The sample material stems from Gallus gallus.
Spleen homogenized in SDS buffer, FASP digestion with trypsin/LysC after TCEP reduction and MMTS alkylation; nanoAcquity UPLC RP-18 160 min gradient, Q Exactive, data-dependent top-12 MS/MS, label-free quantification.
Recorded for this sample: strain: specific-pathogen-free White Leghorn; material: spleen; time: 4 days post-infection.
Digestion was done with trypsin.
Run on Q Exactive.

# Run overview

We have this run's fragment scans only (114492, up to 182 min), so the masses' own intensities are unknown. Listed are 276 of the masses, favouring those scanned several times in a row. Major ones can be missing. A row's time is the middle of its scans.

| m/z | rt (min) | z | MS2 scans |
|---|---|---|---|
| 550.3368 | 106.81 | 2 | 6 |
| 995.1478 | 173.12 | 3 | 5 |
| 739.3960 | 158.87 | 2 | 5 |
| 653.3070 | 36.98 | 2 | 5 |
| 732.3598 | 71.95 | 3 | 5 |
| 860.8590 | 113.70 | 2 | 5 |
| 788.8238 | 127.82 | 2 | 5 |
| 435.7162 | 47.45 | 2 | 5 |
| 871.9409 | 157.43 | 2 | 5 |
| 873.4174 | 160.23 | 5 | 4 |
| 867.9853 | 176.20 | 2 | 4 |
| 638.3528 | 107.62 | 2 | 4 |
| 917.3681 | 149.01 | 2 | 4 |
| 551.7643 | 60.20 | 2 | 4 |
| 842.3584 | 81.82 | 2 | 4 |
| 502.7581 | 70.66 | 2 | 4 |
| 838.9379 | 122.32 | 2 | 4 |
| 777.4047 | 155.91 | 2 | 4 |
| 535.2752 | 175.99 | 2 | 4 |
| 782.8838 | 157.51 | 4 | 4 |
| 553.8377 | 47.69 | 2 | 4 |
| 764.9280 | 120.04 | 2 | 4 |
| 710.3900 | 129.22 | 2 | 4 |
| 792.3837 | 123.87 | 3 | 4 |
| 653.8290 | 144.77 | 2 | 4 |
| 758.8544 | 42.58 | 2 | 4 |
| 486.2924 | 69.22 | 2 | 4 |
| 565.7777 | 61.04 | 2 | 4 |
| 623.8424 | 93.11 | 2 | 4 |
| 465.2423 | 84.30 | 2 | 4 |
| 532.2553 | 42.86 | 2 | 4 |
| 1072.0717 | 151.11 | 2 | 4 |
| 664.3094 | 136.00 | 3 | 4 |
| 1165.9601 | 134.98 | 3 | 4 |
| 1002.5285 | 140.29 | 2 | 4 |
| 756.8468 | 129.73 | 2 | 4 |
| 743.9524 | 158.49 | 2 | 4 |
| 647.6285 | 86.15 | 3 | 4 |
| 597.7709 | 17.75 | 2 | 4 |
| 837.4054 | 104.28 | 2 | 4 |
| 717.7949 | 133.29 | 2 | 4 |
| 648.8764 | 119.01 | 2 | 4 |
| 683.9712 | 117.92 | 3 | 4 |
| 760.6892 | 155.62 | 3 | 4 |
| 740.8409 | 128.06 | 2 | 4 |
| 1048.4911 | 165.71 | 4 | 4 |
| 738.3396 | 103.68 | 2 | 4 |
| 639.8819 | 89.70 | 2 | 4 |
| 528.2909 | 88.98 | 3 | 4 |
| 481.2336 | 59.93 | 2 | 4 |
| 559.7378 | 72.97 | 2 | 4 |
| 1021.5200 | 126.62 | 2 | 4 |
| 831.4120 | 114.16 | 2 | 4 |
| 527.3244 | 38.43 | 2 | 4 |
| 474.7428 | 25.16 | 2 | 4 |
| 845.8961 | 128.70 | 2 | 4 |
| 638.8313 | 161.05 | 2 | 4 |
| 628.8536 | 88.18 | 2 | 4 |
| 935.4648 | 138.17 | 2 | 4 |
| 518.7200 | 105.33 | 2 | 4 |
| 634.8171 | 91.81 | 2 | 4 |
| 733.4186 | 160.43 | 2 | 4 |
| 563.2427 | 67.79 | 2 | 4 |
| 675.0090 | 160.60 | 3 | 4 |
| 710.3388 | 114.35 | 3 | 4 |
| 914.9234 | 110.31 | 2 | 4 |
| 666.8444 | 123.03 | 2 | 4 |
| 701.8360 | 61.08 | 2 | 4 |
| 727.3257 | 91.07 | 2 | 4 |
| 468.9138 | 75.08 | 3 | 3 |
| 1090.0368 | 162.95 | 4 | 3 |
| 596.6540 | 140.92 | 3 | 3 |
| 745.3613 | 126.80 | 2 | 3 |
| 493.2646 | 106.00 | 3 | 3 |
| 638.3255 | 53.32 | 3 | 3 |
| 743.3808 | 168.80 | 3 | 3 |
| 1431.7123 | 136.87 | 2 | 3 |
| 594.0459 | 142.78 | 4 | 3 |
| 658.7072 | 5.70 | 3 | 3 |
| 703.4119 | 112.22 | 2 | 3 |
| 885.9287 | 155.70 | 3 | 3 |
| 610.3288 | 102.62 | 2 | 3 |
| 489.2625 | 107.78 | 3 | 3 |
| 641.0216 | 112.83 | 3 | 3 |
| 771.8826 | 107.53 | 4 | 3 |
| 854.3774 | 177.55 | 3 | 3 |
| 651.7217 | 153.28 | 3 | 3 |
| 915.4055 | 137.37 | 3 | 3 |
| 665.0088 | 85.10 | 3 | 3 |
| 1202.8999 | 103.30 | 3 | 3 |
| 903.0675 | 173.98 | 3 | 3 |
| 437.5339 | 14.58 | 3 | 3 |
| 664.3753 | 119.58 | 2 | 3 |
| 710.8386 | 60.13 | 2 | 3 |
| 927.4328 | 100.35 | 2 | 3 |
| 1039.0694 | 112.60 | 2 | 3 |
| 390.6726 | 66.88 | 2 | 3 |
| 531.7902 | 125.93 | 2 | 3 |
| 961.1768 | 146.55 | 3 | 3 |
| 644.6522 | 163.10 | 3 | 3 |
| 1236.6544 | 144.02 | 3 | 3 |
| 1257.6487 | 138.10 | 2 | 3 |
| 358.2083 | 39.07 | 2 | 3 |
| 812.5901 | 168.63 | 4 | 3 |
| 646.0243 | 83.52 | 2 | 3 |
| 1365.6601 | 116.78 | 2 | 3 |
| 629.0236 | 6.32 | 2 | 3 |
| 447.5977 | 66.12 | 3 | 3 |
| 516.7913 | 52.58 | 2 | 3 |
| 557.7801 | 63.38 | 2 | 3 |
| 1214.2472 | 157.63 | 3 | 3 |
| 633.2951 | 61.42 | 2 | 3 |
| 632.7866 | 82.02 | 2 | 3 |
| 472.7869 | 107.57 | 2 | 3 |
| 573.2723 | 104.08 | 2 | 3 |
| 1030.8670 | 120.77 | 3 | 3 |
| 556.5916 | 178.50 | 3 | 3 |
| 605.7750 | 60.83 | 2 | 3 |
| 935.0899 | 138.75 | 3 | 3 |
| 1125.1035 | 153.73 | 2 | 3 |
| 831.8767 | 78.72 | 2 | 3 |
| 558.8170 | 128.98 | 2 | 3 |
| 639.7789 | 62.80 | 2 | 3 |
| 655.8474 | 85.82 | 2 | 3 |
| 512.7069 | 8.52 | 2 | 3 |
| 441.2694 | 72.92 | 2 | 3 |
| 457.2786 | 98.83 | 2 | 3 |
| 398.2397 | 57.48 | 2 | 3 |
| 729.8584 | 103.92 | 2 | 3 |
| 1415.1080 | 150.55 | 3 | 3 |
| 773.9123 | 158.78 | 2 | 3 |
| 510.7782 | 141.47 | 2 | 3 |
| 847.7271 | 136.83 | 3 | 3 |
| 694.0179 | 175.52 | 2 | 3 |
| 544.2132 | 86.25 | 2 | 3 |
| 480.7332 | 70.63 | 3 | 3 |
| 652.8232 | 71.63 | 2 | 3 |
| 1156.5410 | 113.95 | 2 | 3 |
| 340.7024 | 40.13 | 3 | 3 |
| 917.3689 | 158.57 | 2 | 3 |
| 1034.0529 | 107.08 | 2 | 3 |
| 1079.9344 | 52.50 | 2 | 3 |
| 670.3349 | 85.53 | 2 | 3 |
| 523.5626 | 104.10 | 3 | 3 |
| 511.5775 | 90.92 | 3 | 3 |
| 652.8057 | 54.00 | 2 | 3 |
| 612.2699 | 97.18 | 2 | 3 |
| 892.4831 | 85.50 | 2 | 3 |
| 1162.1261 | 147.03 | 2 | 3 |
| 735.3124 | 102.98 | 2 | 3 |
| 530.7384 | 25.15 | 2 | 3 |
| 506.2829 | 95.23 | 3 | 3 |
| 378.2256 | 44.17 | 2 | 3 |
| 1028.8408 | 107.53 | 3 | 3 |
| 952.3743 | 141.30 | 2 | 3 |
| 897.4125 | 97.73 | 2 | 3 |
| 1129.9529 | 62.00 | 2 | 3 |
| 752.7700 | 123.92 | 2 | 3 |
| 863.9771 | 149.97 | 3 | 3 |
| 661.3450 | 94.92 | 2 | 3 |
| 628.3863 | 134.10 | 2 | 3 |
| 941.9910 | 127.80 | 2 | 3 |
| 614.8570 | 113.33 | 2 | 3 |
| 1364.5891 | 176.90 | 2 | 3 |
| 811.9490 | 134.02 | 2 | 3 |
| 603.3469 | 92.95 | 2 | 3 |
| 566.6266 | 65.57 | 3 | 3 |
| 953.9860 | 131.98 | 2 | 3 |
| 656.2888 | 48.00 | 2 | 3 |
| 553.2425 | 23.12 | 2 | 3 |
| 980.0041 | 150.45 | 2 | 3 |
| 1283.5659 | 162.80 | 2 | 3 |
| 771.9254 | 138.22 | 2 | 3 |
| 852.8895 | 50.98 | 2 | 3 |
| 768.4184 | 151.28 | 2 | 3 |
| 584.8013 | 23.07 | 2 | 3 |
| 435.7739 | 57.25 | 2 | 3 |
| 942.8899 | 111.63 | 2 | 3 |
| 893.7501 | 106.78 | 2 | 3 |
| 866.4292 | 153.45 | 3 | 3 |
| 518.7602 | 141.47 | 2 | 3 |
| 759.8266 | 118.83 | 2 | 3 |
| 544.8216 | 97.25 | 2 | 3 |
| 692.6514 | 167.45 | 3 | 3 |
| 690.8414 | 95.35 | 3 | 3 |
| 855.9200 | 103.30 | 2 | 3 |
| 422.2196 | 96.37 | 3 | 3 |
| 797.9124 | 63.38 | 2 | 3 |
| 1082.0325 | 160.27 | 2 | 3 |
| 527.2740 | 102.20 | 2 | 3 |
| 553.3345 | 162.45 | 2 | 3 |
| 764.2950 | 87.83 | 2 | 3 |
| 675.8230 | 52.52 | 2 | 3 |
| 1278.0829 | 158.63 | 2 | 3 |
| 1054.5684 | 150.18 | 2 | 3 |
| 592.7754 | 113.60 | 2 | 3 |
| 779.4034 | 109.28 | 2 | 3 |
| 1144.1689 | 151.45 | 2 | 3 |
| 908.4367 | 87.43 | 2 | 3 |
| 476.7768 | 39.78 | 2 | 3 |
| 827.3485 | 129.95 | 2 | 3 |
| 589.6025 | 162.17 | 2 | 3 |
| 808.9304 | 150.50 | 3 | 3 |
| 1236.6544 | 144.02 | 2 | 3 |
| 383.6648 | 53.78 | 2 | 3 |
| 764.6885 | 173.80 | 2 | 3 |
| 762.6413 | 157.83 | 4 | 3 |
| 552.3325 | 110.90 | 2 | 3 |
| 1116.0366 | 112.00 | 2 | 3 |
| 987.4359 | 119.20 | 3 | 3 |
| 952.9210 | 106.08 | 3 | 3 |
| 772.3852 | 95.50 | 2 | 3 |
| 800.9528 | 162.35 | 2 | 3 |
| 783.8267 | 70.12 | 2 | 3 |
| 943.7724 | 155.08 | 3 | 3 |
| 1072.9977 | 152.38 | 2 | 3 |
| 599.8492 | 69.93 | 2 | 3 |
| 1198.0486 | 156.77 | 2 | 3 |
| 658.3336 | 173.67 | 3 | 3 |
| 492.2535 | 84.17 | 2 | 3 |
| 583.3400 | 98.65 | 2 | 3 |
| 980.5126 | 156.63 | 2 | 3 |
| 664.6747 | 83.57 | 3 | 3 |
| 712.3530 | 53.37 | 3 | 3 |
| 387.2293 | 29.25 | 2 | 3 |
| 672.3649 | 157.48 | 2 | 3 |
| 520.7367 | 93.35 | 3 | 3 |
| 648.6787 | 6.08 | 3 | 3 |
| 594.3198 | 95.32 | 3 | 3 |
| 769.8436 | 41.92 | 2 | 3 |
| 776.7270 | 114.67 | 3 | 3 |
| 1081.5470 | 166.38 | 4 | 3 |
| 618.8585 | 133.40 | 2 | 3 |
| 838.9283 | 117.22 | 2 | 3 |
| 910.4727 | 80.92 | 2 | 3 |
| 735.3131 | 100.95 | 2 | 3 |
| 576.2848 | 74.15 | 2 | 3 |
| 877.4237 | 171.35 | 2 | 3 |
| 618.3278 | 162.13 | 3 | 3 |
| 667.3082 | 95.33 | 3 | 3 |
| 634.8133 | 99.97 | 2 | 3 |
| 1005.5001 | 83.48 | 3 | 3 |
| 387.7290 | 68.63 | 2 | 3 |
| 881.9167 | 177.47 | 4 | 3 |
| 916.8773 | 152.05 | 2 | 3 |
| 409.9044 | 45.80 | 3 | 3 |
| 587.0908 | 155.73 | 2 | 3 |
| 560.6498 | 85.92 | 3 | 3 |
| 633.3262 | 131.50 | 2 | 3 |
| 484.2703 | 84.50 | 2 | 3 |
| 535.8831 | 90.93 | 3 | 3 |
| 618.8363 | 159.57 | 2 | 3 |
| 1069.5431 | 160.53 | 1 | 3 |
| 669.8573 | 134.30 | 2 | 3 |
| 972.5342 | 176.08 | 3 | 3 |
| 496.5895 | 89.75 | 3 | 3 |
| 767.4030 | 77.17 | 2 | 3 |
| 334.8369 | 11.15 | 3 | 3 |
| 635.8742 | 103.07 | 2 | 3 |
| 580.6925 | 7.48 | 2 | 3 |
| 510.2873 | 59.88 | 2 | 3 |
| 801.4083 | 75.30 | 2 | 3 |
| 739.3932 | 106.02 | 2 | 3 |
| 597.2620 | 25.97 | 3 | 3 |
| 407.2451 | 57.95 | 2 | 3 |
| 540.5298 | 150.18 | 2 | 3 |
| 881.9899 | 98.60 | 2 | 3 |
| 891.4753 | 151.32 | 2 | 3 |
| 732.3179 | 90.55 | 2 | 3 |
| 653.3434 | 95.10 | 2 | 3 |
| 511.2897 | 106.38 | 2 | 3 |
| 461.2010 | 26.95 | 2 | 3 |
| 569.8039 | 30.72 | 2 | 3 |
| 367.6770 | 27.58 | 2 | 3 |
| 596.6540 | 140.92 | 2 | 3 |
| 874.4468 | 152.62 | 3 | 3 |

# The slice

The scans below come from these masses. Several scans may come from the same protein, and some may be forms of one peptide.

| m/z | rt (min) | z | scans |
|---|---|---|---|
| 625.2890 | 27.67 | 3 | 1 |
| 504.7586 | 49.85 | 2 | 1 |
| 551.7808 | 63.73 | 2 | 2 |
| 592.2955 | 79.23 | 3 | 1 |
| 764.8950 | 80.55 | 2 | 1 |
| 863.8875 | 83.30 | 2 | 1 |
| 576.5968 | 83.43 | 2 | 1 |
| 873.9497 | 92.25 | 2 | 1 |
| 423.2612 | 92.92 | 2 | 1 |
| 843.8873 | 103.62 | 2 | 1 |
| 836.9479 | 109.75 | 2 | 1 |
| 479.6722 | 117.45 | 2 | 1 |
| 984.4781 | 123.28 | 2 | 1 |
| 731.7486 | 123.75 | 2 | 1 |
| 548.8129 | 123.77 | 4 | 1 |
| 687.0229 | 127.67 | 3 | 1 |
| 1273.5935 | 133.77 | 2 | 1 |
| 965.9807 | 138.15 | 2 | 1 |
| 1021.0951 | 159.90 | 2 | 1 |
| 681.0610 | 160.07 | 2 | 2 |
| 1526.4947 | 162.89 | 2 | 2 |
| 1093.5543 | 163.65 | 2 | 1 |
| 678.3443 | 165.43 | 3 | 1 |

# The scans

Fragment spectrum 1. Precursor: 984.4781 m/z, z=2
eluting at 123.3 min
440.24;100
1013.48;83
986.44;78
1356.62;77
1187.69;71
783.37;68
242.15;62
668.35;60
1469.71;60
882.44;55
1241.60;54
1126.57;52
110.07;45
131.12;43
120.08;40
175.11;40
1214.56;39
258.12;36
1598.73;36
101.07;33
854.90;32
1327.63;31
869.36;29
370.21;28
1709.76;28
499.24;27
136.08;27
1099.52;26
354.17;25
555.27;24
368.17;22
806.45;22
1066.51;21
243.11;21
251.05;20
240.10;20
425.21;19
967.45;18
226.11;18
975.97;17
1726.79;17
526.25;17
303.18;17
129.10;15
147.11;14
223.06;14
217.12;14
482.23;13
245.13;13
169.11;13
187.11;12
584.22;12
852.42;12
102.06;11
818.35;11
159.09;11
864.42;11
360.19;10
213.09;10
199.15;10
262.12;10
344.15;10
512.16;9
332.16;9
Interpreted peaks: 303.18 (y2 +QR), 440.24 (y3 +H), 555.27 (y4 +D), 668.35 (y5 +L), 783.37 (y6 +D), 882.44 (y7 +V), 1013.48 (y8 +M), 1126.57 (y9 +L), 1241.60 (y10 +D), 1356.62 (y11 +D), 1469.71 (y12 +L), 1598.73 (y13 +E), 1726.79 (y14 +Q), 242.15 (b2 +LQ), 370.21 (b3 +Q), 1709.76 (y14-NH3), 854.90 (y14-H2O 2+), 482.23 (b4-NH3), 975.97 (parent-NH3 2+), 245.13 (int. LM), 344.15 (int. LDD), 101.07 (Imm-Q), 110.07 (Imm-H)
Proposed sequence: LQQELDDLMVDLDHQR (99%)
From: Nonmuscle myosin heavy chain (Q02015)

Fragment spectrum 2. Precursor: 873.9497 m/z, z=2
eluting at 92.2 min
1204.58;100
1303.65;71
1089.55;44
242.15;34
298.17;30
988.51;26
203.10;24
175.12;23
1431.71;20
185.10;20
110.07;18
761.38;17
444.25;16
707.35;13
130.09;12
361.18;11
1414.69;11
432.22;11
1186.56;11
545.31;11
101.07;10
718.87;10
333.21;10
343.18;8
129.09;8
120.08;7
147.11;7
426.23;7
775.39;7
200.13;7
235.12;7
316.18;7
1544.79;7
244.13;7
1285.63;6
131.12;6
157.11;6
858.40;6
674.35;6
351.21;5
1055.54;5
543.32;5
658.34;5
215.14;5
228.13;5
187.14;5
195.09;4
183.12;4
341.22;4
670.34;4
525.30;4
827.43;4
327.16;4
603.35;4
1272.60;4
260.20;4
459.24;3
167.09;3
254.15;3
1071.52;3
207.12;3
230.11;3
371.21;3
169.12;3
Interpreted peaks: 361.18 (y3 +GER), 432.22 (y4 +A), 545.31 (y5 +L), 674.35 (y6 +E), 761.38 (y7 +S), 988.51 (y9 +LN), 1089.55 (y10 +T), 1204.58 (y11 +D), 1303.65 (y12 +V), 1431.71 (y13 +Q), 1544.79 (y14 +L), 203.10 (b2 +TT), 444.25 (b4 +LQ), 543.32 (b5 +V), 658.34 (b6 +D), 157.11 (y1-H2O), 858.40 (y8-NH3), 1186.56 (y11-H2O), 1285.63 (y12-H2O), 1414.69 (y13-NH3), 707.35 (y13-H2O 2+), 185.10 (b2-H2O), 298.17 (b3-H2O), 426.23 (b4-H2O), 525.30 (b5-H2O), 1055.54 (b10-H2O), 215.14 (int. TL), 228.13 (int. QV), 242.15 (int. LQ), 341.22 (int. LQV), 101.07 (Imm-Q)
Proposed sequence: TTLQVDTLNSELAGER (99%)
From: Nonmuscle myosin heavy chain (Q02015)

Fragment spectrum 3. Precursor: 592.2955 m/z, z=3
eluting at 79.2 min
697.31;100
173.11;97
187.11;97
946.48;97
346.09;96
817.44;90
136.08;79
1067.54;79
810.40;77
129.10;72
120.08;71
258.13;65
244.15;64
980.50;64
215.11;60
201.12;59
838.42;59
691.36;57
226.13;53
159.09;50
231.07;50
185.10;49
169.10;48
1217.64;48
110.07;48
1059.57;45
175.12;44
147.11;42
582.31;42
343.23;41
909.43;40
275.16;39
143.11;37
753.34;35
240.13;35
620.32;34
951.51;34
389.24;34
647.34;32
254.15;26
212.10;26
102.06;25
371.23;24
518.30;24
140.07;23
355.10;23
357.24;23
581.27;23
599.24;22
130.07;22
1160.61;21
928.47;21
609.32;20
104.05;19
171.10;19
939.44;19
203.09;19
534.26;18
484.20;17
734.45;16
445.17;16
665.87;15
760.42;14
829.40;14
Interpreted peaks: 147.11 (y1 +K), 518.30 (y4 +ENK), 647.34 (y5 +E), 760.42 (y6 +L), 817.44 (y7 +G), 946.48 (y8 +E), 1059.57 (y9 +I), 1160.61 (y10 +T), 1217.64 (y11 +G), 609.32 (y11 2+), 665.87 (y12 2+ +L), 838.42 (y15 2+ +DDD), 829.40 (b8), 928.47 (y8-H2O), 102.06 (Imm-E)
Proposed sequence: VDDDLGTIEGLEENKK (99%)
From: Nonmuscle myosin heavy chain (Q02015)
Further peaks fit a co-eluting peptide: ISGLIYEETR (2+, m/z 590.81): 175.12 (y1), 201.12 (b2), 371.23 (b4), 697.31 (y5), 810.40 (y6), 980.50 (y8), 1067.54 (y9)

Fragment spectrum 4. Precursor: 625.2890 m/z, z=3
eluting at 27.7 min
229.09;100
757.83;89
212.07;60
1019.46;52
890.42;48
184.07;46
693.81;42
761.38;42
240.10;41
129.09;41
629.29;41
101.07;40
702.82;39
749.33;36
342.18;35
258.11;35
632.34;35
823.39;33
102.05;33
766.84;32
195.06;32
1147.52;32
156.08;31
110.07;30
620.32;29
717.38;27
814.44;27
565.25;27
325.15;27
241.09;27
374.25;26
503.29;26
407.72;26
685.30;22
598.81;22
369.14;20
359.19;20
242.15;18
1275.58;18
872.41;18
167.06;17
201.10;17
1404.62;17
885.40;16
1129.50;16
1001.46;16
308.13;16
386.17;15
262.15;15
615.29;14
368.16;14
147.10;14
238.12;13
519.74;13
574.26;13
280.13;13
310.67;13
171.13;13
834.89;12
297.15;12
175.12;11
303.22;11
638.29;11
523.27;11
Interpreted peaks: 303.22 (y2 +RK), 374.25 (y3 +A), 503.29 (y4 +E), 632.34 (y5 +E), 761.38 (y6 +E), 890.42 (y7 +E), 1019.46 (y8 +E), 1147.52 (y9 +Q), 1275.58 (y10 +Q), 638.29 (y10 2+), 1404.62 (y11 +E), 702.82 (y11 2+), 766.84 (y12 2+ +Q), 823.39 (y13 2+ +L), 229.09 (b2 +NN), 342.18 (b3 +L), 872.41 (y7-H2O), 1001.46 (y8-H2O), 565.25 (y9-H2O 2+), 629.29 (y10-H2O 2+), 693.81 (y11-H2O 2+), 757.83 (y12-H2O 2+), 325.15 (b3-NH3), 240.10 (int. QE-H2O), 242.15 (int. LQ), 258.11 (int. QE), 368.16 (int. QEQ-H2O), 386.17 (int. QEQ), 101.07 (Imm-Q), 102.05 (Imm-E)
Proposed sequence: NNLQEQQEEEEEARK (99%)
From: Nonmuscle myosin heavy chain (Q02015)

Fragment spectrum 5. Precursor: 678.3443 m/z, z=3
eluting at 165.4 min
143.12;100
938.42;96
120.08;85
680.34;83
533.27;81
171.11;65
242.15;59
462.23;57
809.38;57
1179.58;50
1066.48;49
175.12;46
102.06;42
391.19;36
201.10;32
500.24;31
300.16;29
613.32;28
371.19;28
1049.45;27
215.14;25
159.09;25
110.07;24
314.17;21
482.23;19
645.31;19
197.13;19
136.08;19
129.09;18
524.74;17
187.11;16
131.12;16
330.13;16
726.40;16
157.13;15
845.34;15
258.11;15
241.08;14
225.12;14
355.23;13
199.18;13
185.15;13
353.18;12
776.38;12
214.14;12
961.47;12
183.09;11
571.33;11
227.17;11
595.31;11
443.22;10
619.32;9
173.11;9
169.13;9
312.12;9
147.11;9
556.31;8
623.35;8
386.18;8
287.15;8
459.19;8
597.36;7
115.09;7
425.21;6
Interpreted peaks: 175.12 (y1 +R), 391.19 (y3 +SE), 462.23 (y4 +A), 533.27 (y5 +A), 680.34 (y6 +F), 809.38 (y7 +E), 938.42 (y8 +E), 1066.48 (y9 +Q), 171.11 (b2 +GL), 300.16 (b3 +E), 371.19 (b4 +A), 500.24 (b5 +E), 613.32 (b6 +I), 726.40 (b7 +L), 1049.45 (y9-NH3), 524.74 (y9-H2O 2+), 645.31 (y11-H2O 2+), 353.18 (b4-H2O), 482.23 (b5-H2O), 595.31 (b6-H2O), 143.12 (a2), 199.18 (int. IL-CO), 227.17 (int. IL), 242.15 (int. LQ), 258.11 (int. QE), 312.12 (int. EAE-H2O), 314.17 (int. LEA), 330.13 (int. EAE), 355.23 (int. ILQ), 443.22 (int. LEAE), 102.06 (Imm-E), 120.08 (Imm-F)
Proposed sequence: GLEAEILQLQEEFAASER (99%)
From: Nonmuscle myosin heavy chain (Q02015)

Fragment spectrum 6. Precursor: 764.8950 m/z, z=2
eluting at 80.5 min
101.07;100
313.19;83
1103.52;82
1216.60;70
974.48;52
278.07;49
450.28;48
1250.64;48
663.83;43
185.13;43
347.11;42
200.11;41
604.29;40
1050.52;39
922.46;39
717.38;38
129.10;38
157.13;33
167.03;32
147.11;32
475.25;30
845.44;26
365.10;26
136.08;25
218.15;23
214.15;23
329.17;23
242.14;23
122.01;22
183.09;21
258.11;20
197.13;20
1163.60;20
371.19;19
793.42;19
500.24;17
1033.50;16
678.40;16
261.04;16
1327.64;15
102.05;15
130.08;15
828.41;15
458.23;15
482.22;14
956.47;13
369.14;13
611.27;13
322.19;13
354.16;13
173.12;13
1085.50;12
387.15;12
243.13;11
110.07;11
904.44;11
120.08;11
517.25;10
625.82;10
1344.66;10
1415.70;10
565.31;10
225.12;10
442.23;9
Interpreted peaks: 218.15 (y2 +AK), 475.25 (y4 +QE), 604.29 (y5 +E), 717.38 (y6 +L), 845.44 (y7 +Q), 974.48 (y8 +E), 1103.52 (y9 +E), 1216.60 (y10 +L), 1344.66 (y11 +Q), 1415.70 (y12 +A), 185.13 (b2 +IA), 313.19 (b3 +Q), 458.23 (y4-NH3), 828.41 (y7-NH3), 956.47 (y8-H2O), 1327.64 (y11-NH3), 663.83 (y11-H2O 2+), 157.13 (a2), 369.14 (int. EEQ-H2O), 387.15 (int. EEQ), 442.23 (int. AQLE), 500.24 (int. QLEE), 101.07 (Imm-Q), 102.05 (Imm-E)
Proposed sequence: IAQLEEQLEQEAK (99%)
From: Nonmuscle myosin heavy chain (Q02015)
Further peaks fit a co-eluting peptide: C[Methylthio]QSLQEDLDFRK (2+, m/z 764.35): 365.10 (b3), 450.28 (y3), 565.31 (y4), 678.40 (y5), 793.42 (y6), 922.46 (y7), 1050.52 (y8), 1163.60 (y9), 1250.64 (y10)

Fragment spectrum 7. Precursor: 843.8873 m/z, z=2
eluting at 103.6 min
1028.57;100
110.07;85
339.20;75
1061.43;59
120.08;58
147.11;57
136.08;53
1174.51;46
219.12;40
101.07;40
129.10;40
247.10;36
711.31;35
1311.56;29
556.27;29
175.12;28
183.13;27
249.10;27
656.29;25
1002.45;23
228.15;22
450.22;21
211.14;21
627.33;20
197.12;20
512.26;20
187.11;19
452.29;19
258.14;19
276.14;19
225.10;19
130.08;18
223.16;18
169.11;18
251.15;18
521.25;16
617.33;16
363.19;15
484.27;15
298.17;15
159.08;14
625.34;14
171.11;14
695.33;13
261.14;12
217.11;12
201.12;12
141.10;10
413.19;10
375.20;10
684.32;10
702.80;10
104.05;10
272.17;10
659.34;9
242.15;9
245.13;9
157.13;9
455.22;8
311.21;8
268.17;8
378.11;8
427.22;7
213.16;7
Interpreted peaks: 363.19 (y3 +SEK), 450.22 (y4 +S), 521.25 (y5 +A), 684.32 (y6 +Y), 1061.43 (y9 +C[Methylthio]DI), 1174.51 (y10 +L), 1311.56 (y11 +H), 656.29 (y11 2+), 375.20 (b3 +VFQ), 512.26 (b4 +H), 625.34 (b5 +L), 1002.45 (b8 +C[Methylthio]DI), 129.10 (y1-H2O), 258.14 (y2-H2O), 711.31 (y12-H2O 2+), 378.11 (int. LC[Methylthio]D), 413.19 (int. FQH), 101.07 (Imm-Q), 110.07 (Imm-H), 120.08 (Imm-F), 136.08 (Imm-Y)
Proposed sequence: VFQHLC[Methylthio]DIYASSEK as its M+1 isotope (99%)
From: Protein RRP5 homolog (PDCD11, A0A8V0ZNQ3)

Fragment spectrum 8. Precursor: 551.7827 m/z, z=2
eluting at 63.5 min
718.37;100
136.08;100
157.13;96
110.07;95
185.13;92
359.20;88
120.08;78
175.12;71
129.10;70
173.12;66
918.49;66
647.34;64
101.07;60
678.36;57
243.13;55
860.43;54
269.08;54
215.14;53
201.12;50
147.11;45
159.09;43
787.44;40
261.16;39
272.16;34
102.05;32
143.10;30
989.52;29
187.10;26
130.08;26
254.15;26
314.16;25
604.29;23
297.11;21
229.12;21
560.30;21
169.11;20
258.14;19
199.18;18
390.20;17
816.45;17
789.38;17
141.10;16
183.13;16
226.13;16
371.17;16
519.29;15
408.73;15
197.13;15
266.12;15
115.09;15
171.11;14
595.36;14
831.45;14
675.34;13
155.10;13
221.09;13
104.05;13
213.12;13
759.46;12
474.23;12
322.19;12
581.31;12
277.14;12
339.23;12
Interpreted peaks: 175.12 (y1 +R), 359.20 (y3 +PS), 474.23 (y4 +D), 718.37 (y6 +LM), 789.38 (y7 +A), 860.43 (y8 +A), 243.13 (b2 +LE), 215.14 (a2), 104.05 (Imm-M)
Proposed sequence: LEAALMDPSR (99%)
From: Protein RRP5 homolog (PDCD11, A0A8V0ZNQ3)
Further peaks fit a co-eluting peptide: IASLASGLEGGK (2+, m/z 551.81): 185.13 (b2), 261.16 (y3), 390.20 (y4), 560.30 (y6), 647.34 (y7), 831.45 (y9), 918.49 (y10)

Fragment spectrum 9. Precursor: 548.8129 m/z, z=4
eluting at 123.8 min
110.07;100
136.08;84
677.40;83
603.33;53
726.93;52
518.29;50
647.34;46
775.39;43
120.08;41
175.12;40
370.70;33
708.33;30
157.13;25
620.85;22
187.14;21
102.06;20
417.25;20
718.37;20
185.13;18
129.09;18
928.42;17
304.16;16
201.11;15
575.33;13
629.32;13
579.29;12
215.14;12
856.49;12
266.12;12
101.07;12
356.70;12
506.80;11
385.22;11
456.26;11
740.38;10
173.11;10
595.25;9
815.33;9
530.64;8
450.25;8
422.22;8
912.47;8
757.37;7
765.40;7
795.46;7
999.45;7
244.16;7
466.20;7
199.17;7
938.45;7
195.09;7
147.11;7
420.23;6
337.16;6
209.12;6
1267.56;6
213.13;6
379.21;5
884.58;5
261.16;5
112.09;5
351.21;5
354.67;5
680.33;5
Interpreted peaks: 175.12 (y1 +R), 856.49 (y8), 506.80 (y9 2+ +R), 620.85 (y11 2+ +LD), 677.40 (y12 2+ +L), 726.93 (y13 2+ +V), 795.46 (y14 2+ +H), 530.64 (y14 3+), 385.22 (b3 +RLD), 456.26 (b4 +A), 603.33 (b5 +F), 740.38 (b6 +H), 370.70 (b6 2+), 420.23 (b7 2+ +V), 575.33 (a5), 102.06 (Imm-E), 110.07 (Imm-H), 112.09 (Imm-R-NH3), 120.08 (Imm-F)
Proposed sequence: RLDAFHVLLDRPEALASLR (99%)
From: D-serine dehydratase (DSD, A0A8V1ABE9)
Further peaks fit a co-eluting peptide: IAGHAEEYGAETLER (3+, m/z 549.26): 304.16 (y2), 379.21 (b4), 417.25 (y3), 450.25 (b5), 518.29 (y4), 579.29 (b6), 647.34 (y5), 708.33 (b7), 718.37 (y6), 775.39 (y7), 928.42 (b9), 999.45 (b10)

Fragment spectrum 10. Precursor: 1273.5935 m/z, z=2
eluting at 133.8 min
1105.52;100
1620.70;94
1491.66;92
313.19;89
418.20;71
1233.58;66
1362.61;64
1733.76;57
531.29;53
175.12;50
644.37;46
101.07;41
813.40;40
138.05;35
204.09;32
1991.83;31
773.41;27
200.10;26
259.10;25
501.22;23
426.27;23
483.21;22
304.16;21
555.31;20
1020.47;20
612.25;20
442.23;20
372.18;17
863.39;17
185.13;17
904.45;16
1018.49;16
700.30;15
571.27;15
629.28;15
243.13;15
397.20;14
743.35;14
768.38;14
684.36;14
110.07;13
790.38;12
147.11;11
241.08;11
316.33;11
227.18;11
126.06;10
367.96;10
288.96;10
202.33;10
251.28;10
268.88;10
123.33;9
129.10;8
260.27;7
Interpreted peaks: 175.12 (y1 +R), 304.16 (y2 +E), 418.20 (y3 +N), 531.29 (y4 +L), 644.37 (y5 +L), 773.41 (y6 +E), 904.45 (y7 +M), 1018.49 (y8 +N), 1105.52 (y9 +S), 1233.58 (y10 +Q), 1362.61 (y11 +E), 1491.66 (y12 +E), 1620.70 (y13 +E), 185.13 (b2 +IA), 313.19 (b3 +Q), 426.27 (b4 +L), 555.31 (b5 +E), 684.36 (b6 +E), 813.40 (b7 +E), 200.10 (int. AQ), 227.18 (int. LL), 243.13 (int. LE), 442.23 (int. AQLE), 501.22 (int. LEEE), 101.07 (Imm-Q)
Proposed sequence: IAQLEEELEEEQSNMELLNER (90%)
From: Nonmuscle myosin heavy chain (Q02015)

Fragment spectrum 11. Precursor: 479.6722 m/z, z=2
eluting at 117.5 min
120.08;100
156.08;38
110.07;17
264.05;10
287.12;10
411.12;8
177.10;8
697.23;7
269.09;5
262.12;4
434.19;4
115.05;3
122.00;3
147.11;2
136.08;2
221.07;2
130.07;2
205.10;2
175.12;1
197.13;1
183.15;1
Interpreted peaks: 156.08 (y1 +H), 287.12 (y2 +M), 434.19 (y3 +F), 697.23 (y5 +C[Methylthio]N), 115.05 (b2 +GG), 262.12 (b3 +F), 411.12 (b4 +C[Methylthio]), 177.10 (int. GF-CO), 205.10 (int. GF), 264.05 (int. C[Methylthio]N), 110.07 (Imm-H), 120.08 (Imm-F)
Proposed sequence: GGFC[Methylthio]NFMH (99%)
From: U2 small nuclear RNA auxiliary factor 1 (U2AF1, A0A8V0YBF7)

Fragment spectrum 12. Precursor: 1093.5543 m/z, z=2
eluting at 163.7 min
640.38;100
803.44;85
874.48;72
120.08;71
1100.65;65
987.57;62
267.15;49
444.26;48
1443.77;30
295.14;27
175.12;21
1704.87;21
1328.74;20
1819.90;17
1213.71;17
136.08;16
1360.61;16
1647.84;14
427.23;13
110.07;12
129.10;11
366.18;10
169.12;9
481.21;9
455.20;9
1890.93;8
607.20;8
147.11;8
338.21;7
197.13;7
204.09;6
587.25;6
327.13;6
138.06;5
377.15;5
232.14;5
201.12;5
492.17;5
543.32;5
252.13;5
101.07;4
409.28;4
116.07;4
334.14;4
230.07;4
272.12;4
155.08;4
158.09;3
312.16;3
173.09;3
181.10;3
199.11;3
Interpreted peaks: 175.12 (y1 +R), 444.26 (y4 +PTA), 543.32 (y5 +V), 640.38 (y6 +P), 803.44 (y7 +Y), 874.48 (y8 +A), 987.57 (y9 +L), 1100.65 (y10 +L), 1213.71 (y11 +I), 1328.74 (y12 +D), 1443.77 (y13 +D), 1647.84 (y15 +GF), 1704.87 (y16 +G), 1819.90 (y17 +D), 1890.93 (y18 +A), 295.14 (b2 +FF), 366.18 (b3 +A), 481.21 (b4 +D), 158.09 (y1-NH3), 427.23 (y4-NH3), 267.15 (a2), 155.08 (int. TA-H2O), 173.09 (int. TA), 181.10 (int. PT-H2O), 197.13 (int. PV), 199.11 (int. PT), 334.14 (int. FAD), 377.15 (int. DGGF), 120.08 (Imm-F), 136.08 (Imm-Y)
Proposed sequence: FFADGGFDDILLAYPVPTAR as its M+1 isotope (99%)
From: D-serine dehydratase (DSD, A0A8V1ABE9)

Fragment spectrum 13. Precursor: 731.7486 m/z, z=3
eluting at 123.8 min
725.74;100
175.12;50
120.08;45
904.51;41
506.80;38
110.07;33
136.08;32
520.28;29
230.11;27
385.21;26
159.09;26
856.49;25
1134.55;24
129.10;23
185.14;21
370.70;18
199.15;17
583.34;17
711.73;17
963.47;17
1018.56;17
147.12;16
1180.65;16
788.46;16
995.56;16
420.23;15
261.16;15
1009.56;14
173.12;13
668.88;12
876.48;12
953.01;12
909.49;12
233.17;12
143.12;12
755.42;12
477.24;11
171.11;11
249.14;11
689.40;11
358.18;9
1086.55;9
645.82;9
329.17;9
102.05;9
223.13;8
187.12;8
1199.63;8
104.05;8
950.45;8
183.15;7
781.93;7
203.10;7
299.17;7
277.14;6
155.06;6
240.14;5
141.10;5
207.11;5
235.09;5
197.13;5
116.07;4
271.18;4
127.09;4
Interpreted peaks: 175.12 (y1 +R), 856.49 (y8), 506.80 (y9 2+ +R), 904.51 (y16 2+), 1018.56 (y18 2+ +LD), 370.70 (b6 2+), 420.23 (b7 2+ +V), 1180.65 (b10 +LLD), 668.88 (b11 2+ +R), 781.93 (b13 2+ +PE), 909.49 (b16 2+ +ALA), 953.01 (b17 2+ +S), 1009.56 (b18 2+ +L), 271.18 (y2-NH3), 995.56 (y9-NH3), 127.09 (b2-NH3 2+), 725.74 (parent-NH3 3+), 385.21 (int. EALA), 110.07 (Imm-H), 120.08 (Imm-F)
Proposed sequence: RLDAFHVLLDRPEALASLR as its M+1 isotope (99%)
From: D-serine dehydratase (DSD, A0A8V1ABE9)

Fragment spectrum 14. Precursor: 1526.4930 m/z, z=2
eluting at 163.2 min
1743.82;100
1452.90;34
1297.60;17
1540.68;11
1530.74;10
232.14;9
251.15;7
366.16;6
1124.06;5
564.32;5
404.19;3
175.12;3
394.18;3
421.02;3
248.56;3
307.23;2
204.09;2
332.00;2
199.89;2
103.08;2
Interpreted peaks: -
Proposed sequence: not identified

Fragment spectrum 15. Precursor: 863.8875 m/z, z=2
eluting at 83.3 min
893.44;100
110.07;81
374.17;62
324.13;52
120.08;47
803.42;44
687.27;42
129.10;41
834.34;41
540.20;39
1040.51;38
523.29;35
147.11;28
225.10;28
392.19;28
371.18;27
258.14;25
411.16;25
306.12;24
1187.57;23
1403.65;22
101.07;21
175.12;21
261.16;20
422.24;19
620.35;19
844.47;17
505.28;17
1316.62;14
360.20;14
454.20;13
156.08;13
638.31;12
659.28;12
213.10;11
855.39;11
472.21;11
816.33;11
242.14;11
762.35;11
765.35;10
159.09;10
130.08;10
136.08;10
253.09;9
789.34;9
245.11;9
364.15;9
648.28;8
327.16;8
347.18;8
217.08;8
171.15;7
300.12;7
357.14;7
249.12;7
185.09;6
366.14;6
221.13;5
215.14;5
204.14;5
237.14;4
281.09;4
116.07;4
Interpreted peaks: 147.11 (y1 +K), 422.24 (y3 +FQ), 523.29 (y4 +T), 638.31 (y5 +D), 893.44 (y8 +PSA), 1040.51 (y9 +F), 1187.57 (y10 +F), 1316.62 (y11 +E), 1403.65 (y12 +S), 324.13 (b3 +ADH), 411.16 (b4 +S), 540.20 (b5 +E), 687.27 (b6 +F), 834.34 (b7 +F), 505.28 (y4-H2O), 762.35 (y13-NH3 2+), 306.12 (b3-H2O), 816.33 (b7-H2O), 659.28 (a6), 185.09 (int. PS), 217.08 (int. SE), 221.13 (int. TF-CO), 249.12 (int. TF), 253.09 (int. DH), 364.15 (int. SEF), 392.19 (int. FFP), 101.07 (Imm-Q), 110.07 (Imm-H), 120.08 (Imm-F)
Proposed sequence: ADHSEFFPSADTFQK (99%)
From: Coiled-coil domain containing 134 (CCDC134, A0A8V0YA16)

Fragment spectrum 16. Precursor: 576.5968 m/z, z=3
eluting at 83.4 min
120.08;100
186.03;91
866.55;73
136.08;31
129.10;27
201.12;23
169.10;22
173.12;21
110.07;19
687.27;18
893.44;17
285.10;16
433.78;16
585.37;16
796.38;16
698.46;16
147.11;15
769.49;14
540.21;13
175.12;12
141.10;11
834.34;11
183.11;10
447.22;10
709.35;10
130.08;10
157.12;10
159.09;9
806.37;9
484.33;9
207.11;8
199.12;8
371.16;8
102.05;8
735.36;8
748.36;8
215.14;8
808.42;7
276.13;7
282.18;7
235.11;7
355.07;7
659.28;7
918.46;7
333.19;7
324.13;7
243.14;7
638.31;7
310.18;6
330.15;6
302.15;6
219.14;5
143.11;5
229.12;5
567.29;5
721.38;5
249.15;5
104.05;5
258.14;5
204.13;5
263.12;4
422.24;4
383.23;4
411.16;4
Interpreted peaks: 422.24 (y3 +FQK), 638.31 (y5 +DT), 709.35 (y6 +A), 796.38 (y7 +S), 893.44 (y8 +P), 447.22 (y8 2+), 324.13 (b3 +ADH), 411.16 (b4 +S), 540.21 (b5 +E), 687.27 (b6 +F), 834.34 (b7 +F), 258.14 (y2-NH3), 659.28 (a6), 371.16 (int. PSAD), 102.05 (Imm-E), 110.07 (Imm-H), 120.08 (Imm-F)
Proposed sequence: ADHSEFFPSADTFQK as its M+1 isotope (99%)
From: Coiled-coil domain containing 134 (CCDC134, A0A8V0YA16)

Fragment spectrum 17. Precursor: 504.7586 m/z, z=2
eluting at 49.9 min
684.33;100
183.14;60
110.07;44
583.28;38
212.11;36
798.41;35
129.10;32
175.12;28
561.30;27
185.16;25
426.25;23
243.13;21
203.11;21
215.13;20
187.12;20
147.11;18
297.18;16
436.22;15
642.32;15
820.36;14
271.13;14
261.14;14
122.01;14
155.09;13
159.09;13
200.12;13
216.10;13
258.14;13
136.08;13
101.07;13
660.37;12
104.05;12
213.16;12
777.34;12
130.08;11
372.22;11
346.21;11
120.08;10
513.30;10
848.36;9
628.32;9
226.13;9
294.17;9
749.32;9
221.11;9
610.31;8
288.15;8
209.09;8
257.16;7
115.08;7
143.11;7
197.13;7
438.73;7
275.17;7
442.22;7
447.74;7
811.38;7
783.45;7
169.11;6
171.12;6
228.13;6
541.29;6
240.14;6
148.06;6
Interpreted peaks: 436.22 (y4), 583.28 (y5 +F), 684.33 (y6 +T), 447.74 (y8 2+ +PI), 212.11 (b3 +GGP), 438.73 (y8-H2O 2+), 642.32 (b7-H2O), 120.08 (Imm-F)
Proposed sequence: GGPITFSSSR (99%)
From: Nonmuscle myosin heavy chain (Q02015)
Further peaks fit a co-eluting peptide: MRPGVSC[Methylthio]AVSQAQK (3+, m/z 503.24): 147.11 (y1), 275.17 (y2), 346.21 (y3), 442.22 (b4), 541.29 (b5), 561.30 (y5), 628.32 (b6), 660.37 (y6), 848.36 (b8)

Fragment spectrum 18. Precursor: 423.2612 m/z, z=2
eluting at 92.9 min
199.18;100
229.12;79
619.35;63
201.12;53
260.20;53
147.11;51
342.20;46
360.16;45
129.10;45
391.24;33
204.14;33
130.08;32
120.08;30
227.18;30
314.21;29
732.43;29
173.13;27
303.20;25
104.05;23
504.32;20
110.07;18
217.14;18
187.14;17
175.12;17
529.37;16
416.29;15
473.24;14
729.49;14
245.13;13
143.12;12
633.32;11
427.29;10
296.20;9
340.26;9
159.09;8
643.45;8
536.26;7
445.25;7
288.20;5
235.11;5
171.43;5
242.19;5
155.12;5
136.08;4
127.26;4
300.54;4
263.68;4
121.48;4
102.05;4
Interpreted peaks: 147.11 (y1 +K), 260.20 (y2 +L), 391.24 (y3 +M), 504.32 (y4 +I), 619.35 (y5 +D), 732.43 (y6 +I), 227.18 (b2 +II), 342.20 (b3 +D), 129.10 (y1-H2O), 242.19 (y2-H2O), 199.18 (a2), 314.21 (a3), 217.14 (int. IM-CO), 229.12 (int. ID), 245.13 (int. IM), 360.16 (int. DIM), 473.24 (int. IDIM), 104.05 (Imm-M)
Proposed sequence: IIDIMLK (99%)
From: Coiled-coil domain containing 134 (CCDC134, A0A8V0YA16)
Further peaks fit a co-eluting peptide: LSIILVGK (2+, m/z 421.79): 201.12 (b2), 204.14 (y2), 303.20 (y3), 416.29 (y4), 427.29 (b4), 529.37 (y5), 729.49 (y7)

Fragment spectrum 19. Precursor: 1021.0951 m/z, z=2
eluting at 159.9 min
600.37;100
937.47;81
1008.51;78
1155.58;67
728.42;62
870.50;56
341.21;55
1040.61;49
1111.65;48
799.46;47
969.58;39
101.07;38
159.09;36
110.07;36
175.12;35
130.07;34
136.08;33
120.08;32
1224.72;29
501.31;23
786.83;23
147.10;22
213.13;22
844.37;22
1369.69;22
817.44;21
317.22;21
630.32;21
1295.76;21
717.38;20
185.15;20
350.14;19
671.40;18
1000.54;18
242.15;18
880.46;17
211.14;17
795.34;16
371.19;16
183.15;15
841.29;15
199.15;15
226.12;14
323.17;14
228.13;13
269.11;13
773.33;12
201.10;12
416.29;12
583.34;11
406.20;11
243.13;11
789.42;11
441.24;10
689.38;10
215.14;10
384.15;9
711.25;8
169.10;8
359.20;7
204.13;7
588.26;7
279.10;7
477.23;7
Interpreted peaks: 317.22 (y3 +GIK), 416.29 (y4 +V), 600.37 (y6 +PS), 671.40 (y7 +A), 728.42 (y8 +G), 799.46 (y9 +A), 870.50 (y10 +A), 969.58 (y11 +V), 1040.61 (y12 +A), 1111.65 (y13 +A), 1224.72 (y14 +L), 1295.76 (y15 +A), 583.34 (b5), 817.44 (b7 +YA), 226.12 (int. GAP), 242.15 (int. AAV), 371.19 (int. QIE), 406.20 (int. IEY), 101.07 (Imm-Q), 136.08 (Imm-Y)
Proposed sequence: LVQIEYALAAVAAGAPSVGIK (90%)
From: Proteasome subunit alpha type (RCJMB04_32j6, Q5ZHW5)
Further peaks fit a co-eluting peptide: AEPPQC[Methylthio]TSLAWSADGQTLFAGYTDNLVR (3+, m/z 1019.81): 175.12 (y1), 501.31 (y4), 717.38 (y6), 937.47 (y8), 1008.51 (y9), 1155.58 (y10)

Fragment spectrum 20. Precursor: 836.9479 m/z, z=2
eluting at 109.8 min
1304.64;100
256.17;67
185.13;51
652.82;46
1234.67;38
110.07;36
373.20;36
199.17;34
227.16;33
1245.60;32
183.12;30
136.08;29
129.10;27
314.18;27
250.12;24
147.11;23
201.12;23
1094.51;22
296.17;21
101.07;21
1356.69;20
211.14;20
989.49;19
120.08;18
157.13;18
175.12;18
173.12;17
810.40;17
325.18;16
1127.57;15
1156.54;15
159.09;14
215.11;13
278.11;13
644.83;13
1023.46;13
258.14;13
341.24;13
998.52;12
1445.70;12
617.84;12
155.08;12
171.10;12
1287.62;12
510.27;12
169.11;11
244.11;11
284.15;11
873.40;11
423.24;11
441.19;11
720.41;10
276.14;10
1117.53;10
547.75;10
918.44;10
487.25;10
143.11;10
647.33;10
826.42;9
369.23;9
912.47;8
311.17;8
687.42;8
Interpreted peaks: 175.12 (y1 +R), 423.24 (y3 +TF), 1023.46 (y8), 1094.51 (y9 +A), 547.75 (y9 2+), 1304.64 (y11 +PI), 652.82 (y11 2+), 185.13 (b2 +LA), 256.17 (b3 +A), 1287.62 (y11-NH3), 157.13 (a2), 110.07 (Imm-H), 120.08 (Imm-F)
Proposed sequence: LAAIPIASHFNDTFR (98%)
From: Protein RRP5 homolog (PDCD11, A0A8V0ZNQ3)

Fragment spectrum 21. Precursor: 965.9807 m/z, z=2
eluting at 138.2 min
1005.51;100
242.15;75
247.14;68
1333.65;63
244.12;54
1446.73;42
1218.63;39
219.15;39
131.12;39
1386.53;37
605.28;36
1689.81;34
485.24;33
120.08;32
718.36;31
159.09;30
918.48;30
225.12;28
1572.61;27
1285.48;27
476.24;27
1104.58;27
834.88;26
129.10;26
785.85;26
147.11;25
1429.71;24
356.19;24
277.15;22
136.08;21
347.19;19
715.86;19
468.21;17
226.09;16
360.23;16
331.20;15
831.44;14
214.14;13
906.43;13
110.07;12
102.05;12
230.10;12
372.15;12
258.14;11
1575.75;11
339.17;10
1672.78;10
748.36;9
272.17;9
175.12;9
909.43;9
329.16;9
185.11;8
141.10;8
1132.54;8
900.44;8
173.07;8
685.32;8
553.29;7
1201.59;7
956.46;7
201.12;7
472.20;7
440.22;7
Interpreted peaks: 147.11 (y1 +K), 347.19 (y3 +AE), 476.24 (y4 +E), 605.28 (y5 +E), 718.36 (y6 +L), 831.44 (y7 +L), 918.48 (y8 +S), 1005.51 (y9 +S), 1104.58 (y10 +V), 1218.63 (y11 +N), 1333.65 (y12 +D), 1446.73 (y13 +L), 1575.75 (y14 +E), 1689.81 (y15 +N), 909.43 (y16 2+ +Q), 242.15 (b2 +LQ), 356.19 (b3 +N), 485.24 (b4 +E), 258.14 (y2-H2O), 1201.59 (y11-NH3), 1429.71 (y13-NH3), 1672.78 (y15-NH3), 900.44 (y16-H2O 2+), 339.17 (b3-NH3), 468.21 (b4-NH3), 201.12 (int. SL), 472.20 (int. NELD), 102.05 (Imm-E)
Proposed sequence: LQNELDNVSSLLEEAEK (99%)
From: Nonmuscle myosin heavy chain (Q02015)
Further peaks fit a co-eluting peptide: VFIWTC[Methylthio]DDASGSSWSPK (2+, m/z 966.42): 247.14 (b2), 331.20 (y3), 360.23 (b3), 748.36 (y7), 906.43 (y9), 1285.48 (y12), 1386.53 (y13), 1572.61 (y14)

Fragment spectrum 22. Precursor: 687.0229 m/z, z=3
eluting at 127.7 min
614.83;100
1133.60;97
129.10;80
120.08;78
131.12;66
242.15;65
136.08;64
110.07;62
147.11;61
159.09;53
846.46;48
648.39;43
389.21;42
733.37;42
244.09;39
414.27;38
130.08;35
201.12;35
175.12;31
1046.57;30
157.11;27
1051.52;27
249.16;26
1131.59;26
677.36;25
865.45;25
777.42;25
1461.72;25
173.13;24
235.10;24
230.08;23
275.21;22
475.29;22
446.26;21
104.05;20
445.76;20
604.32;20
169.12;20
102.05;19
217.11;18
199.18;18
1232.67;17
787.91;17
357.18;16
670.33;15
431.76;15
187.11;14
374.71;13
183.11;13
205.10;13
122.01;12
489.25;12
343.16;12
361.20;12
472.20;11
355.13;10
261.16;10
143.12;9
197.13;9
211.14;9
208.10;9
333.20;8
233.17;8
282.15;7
Compared with scan 21, this peptide measures about 128.10 Da heavier. Recurring here: that scan's b2. Moved by the same mass: scan 21's y1 to 275.21 (y2 here), y3 to 475.29 (y4 here), y5 to 733.37 (y6 here), y6 to 846.46 (y7 here), y8 to 1046.57 (y9 here).
Interpreted peaks: 275.21 (y2 +KK), 475.29 (y4 +AE), 733.37 (y6 +EE), 846.46 (y7 +L), 1046.57 (y9 +SL), 1133.60 (y10 +S), 1232.67 (y11 +V), 787.91 (y14 2+ +LDN), 242.15 (b2 +LQ), 343.16 (int. LDN), 357.18 (int. NEL), 472.20 (int. NELD), 102.05 (Imm-E)
Proposed sequence: LQNELDNVSSLLEEAEKK (99%)
From: Nonmuscle myosin heavy chain (Q02015)

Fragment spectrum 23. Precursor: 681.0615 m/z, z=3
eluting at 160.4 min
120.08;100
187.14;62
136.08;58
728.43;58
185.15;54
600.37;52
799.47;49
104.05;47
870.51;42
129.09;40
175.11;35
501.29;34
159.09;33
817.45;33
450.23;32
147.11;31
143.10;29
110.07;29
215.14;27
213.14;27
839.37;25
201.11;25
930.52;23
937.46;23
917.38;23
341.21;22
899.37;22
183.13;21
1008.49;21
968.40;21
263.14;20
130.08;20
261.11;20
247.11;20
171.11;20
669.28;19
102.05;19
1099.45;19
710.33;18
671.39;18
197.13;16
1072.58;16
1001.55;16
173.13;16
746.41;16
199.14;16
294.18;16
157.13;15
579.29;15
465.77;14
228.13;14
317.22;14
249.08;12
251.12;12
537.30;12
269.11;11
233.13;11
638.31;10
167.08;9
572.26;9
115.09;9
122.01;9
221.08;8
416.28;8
The same neutral mass as scan 19, in a different charge state. Shared peaks include that scan's b7, y3, y4, y6, y8, y9 and y10.
Interpreted peaks: 147.11 (y1 +K), 317.22 (y3 +GI), 416.28 (y4 +V), 600.37 (y6 +PS), 728.43 (y8 +GA), 799.47 (y9 +A), 870.51 (y10 +A), 746.41 (b6), 817.45 (b7 +A), 930.52 (b8 +L), 1001.55 (b9 +A), 1072.58 (b10 +A), 102.05 (Imm-E), 136.08 (Imm-Y)
Proposed sequence: LVQIEYALAAVAAGAPSVGIK (99%)
From: Proteasome subunit alpha type (RCJMB04_32j6, Q5ZHW5)

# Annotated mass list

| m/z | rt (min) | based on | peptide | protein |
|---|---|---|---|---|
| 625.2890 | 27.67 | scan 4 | NNLQEQQEEEEEARK | Nonmuscle myosin heavy chain (Q02015) |
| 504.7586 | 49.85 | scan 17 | GGPITFSSSR | Nonmuscle myosin heavy chain (Q02015) |
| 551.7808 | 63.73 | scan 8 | LEAALMDPSR | PDCD11 |
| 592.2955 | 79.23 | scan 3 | VDDDLGTIEGLEENKK | Nonmuscle myosin heavy chain (Q02015) |
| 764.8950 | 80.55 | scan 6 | IAQLEEQLEQEAK | Nonmuscle myosin heavy chain (Q02015) |
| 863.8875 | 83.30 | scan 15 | ADHSEFFPSADTFQK | CCDC134 |
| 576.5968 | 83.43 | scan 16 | ADHSEFFPSADTFQK as its M+1 isotope | CCDC134 |
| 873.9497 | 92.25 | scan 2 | TTLQVDTLNSELAGER | Nonmuscle myosin heavy chain (Q02015) |
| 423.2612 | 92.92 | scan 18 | IIDIMLK | CCDC134 |
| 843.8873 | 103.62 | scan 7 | VFQHLC[Methylthio]DIYASSEK as its M+1 isotope | PDCD11 |
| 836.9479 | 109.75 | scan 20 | LAAIPIASHFNDTFR | PDCD11 |
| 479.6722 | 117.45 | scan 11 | GGFC[Methylthio]NFMH | U2AF1 |
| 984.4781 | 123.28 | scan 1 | LQQELDDLMVDLDHQR | Nonmuscle myosin heavy chain (Q02015) |
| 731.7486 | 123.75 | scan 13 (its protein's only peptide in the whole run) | RLDAFHVLLDRPEALASLR as its M+1 isotope | DSD (rests on one peptide) |
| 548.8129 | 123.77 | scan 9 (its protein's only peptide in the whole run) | RLDAFHVLLDRPEALASLR | DSD (rests on one peptide) |
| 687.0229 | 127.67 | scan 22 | LQNELDNVSSLLEEAEKK | Nonmuscle myosin heavy chain (Q02015) |
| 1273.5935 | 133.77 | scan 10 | IAQLEEELEEEQSNMELLNER | Nonmuscle myosin heavy chain (Q02015) |
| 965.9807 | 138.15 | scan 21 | LQNELDNVSSLLEEAEK | Nonmuscle myosin heavy chain (Q02015) |
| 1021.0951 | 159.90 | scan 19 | LVQIEYALAAVAAGAPSVGIK | Proteasome subunit alpha type (Q5ZHW5) |
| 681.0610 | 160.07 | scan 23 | LVQIEYALAAVAAGAPSVGIK | Proteasome subunit alpha type (Q5ZHW5) |
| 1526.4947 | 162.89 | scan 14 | unlabelled | - |
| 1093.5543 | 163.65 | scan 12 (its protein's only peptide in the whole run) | FFADGGFDDILLAYPVPTAR as its M+1 isotope | DSD (rests on one peptide) |
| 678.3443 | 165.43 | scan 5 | GLEAEILQLQEEFAASER | Nonmuscle myosin heavy chain (Q02015) |

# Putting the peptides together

- Scans 1, 2, 3, 4, 5, 6, 10, 17, 21 and 22: 10 peptides of Nonmuscle myosin heavy chain (Q02015). These scans cover residues 1306-1323, 1367-1381, 1401-1416, 1446-1461, 1705-1722, 1759-1779, 1783-1798, 1844-1856 and 1952-1961 of its 1997 residues.
- Scans 7, 8 and 20: 3 peptides of Protein RRP5 homolog (PDCD11, A0A8V0ZNQ3). These scans cover residues 988-1002, 1588-1597 and 1690-1703 of its 1868 residues.
- Scans 9, 12 and 13: 2 peptides of D-serine dehydratase (DSD, A0A8V1ABE9). These scans cover residues 74-93 and 103-121 of its 376 residues.
- Scans 15, 16 and 18: 2 peptides of Coiled-coil domain containing 134 (CCDC134, A0A8V0YA16). These scans cover residues 101-107 and 220-234 of its 265 residues.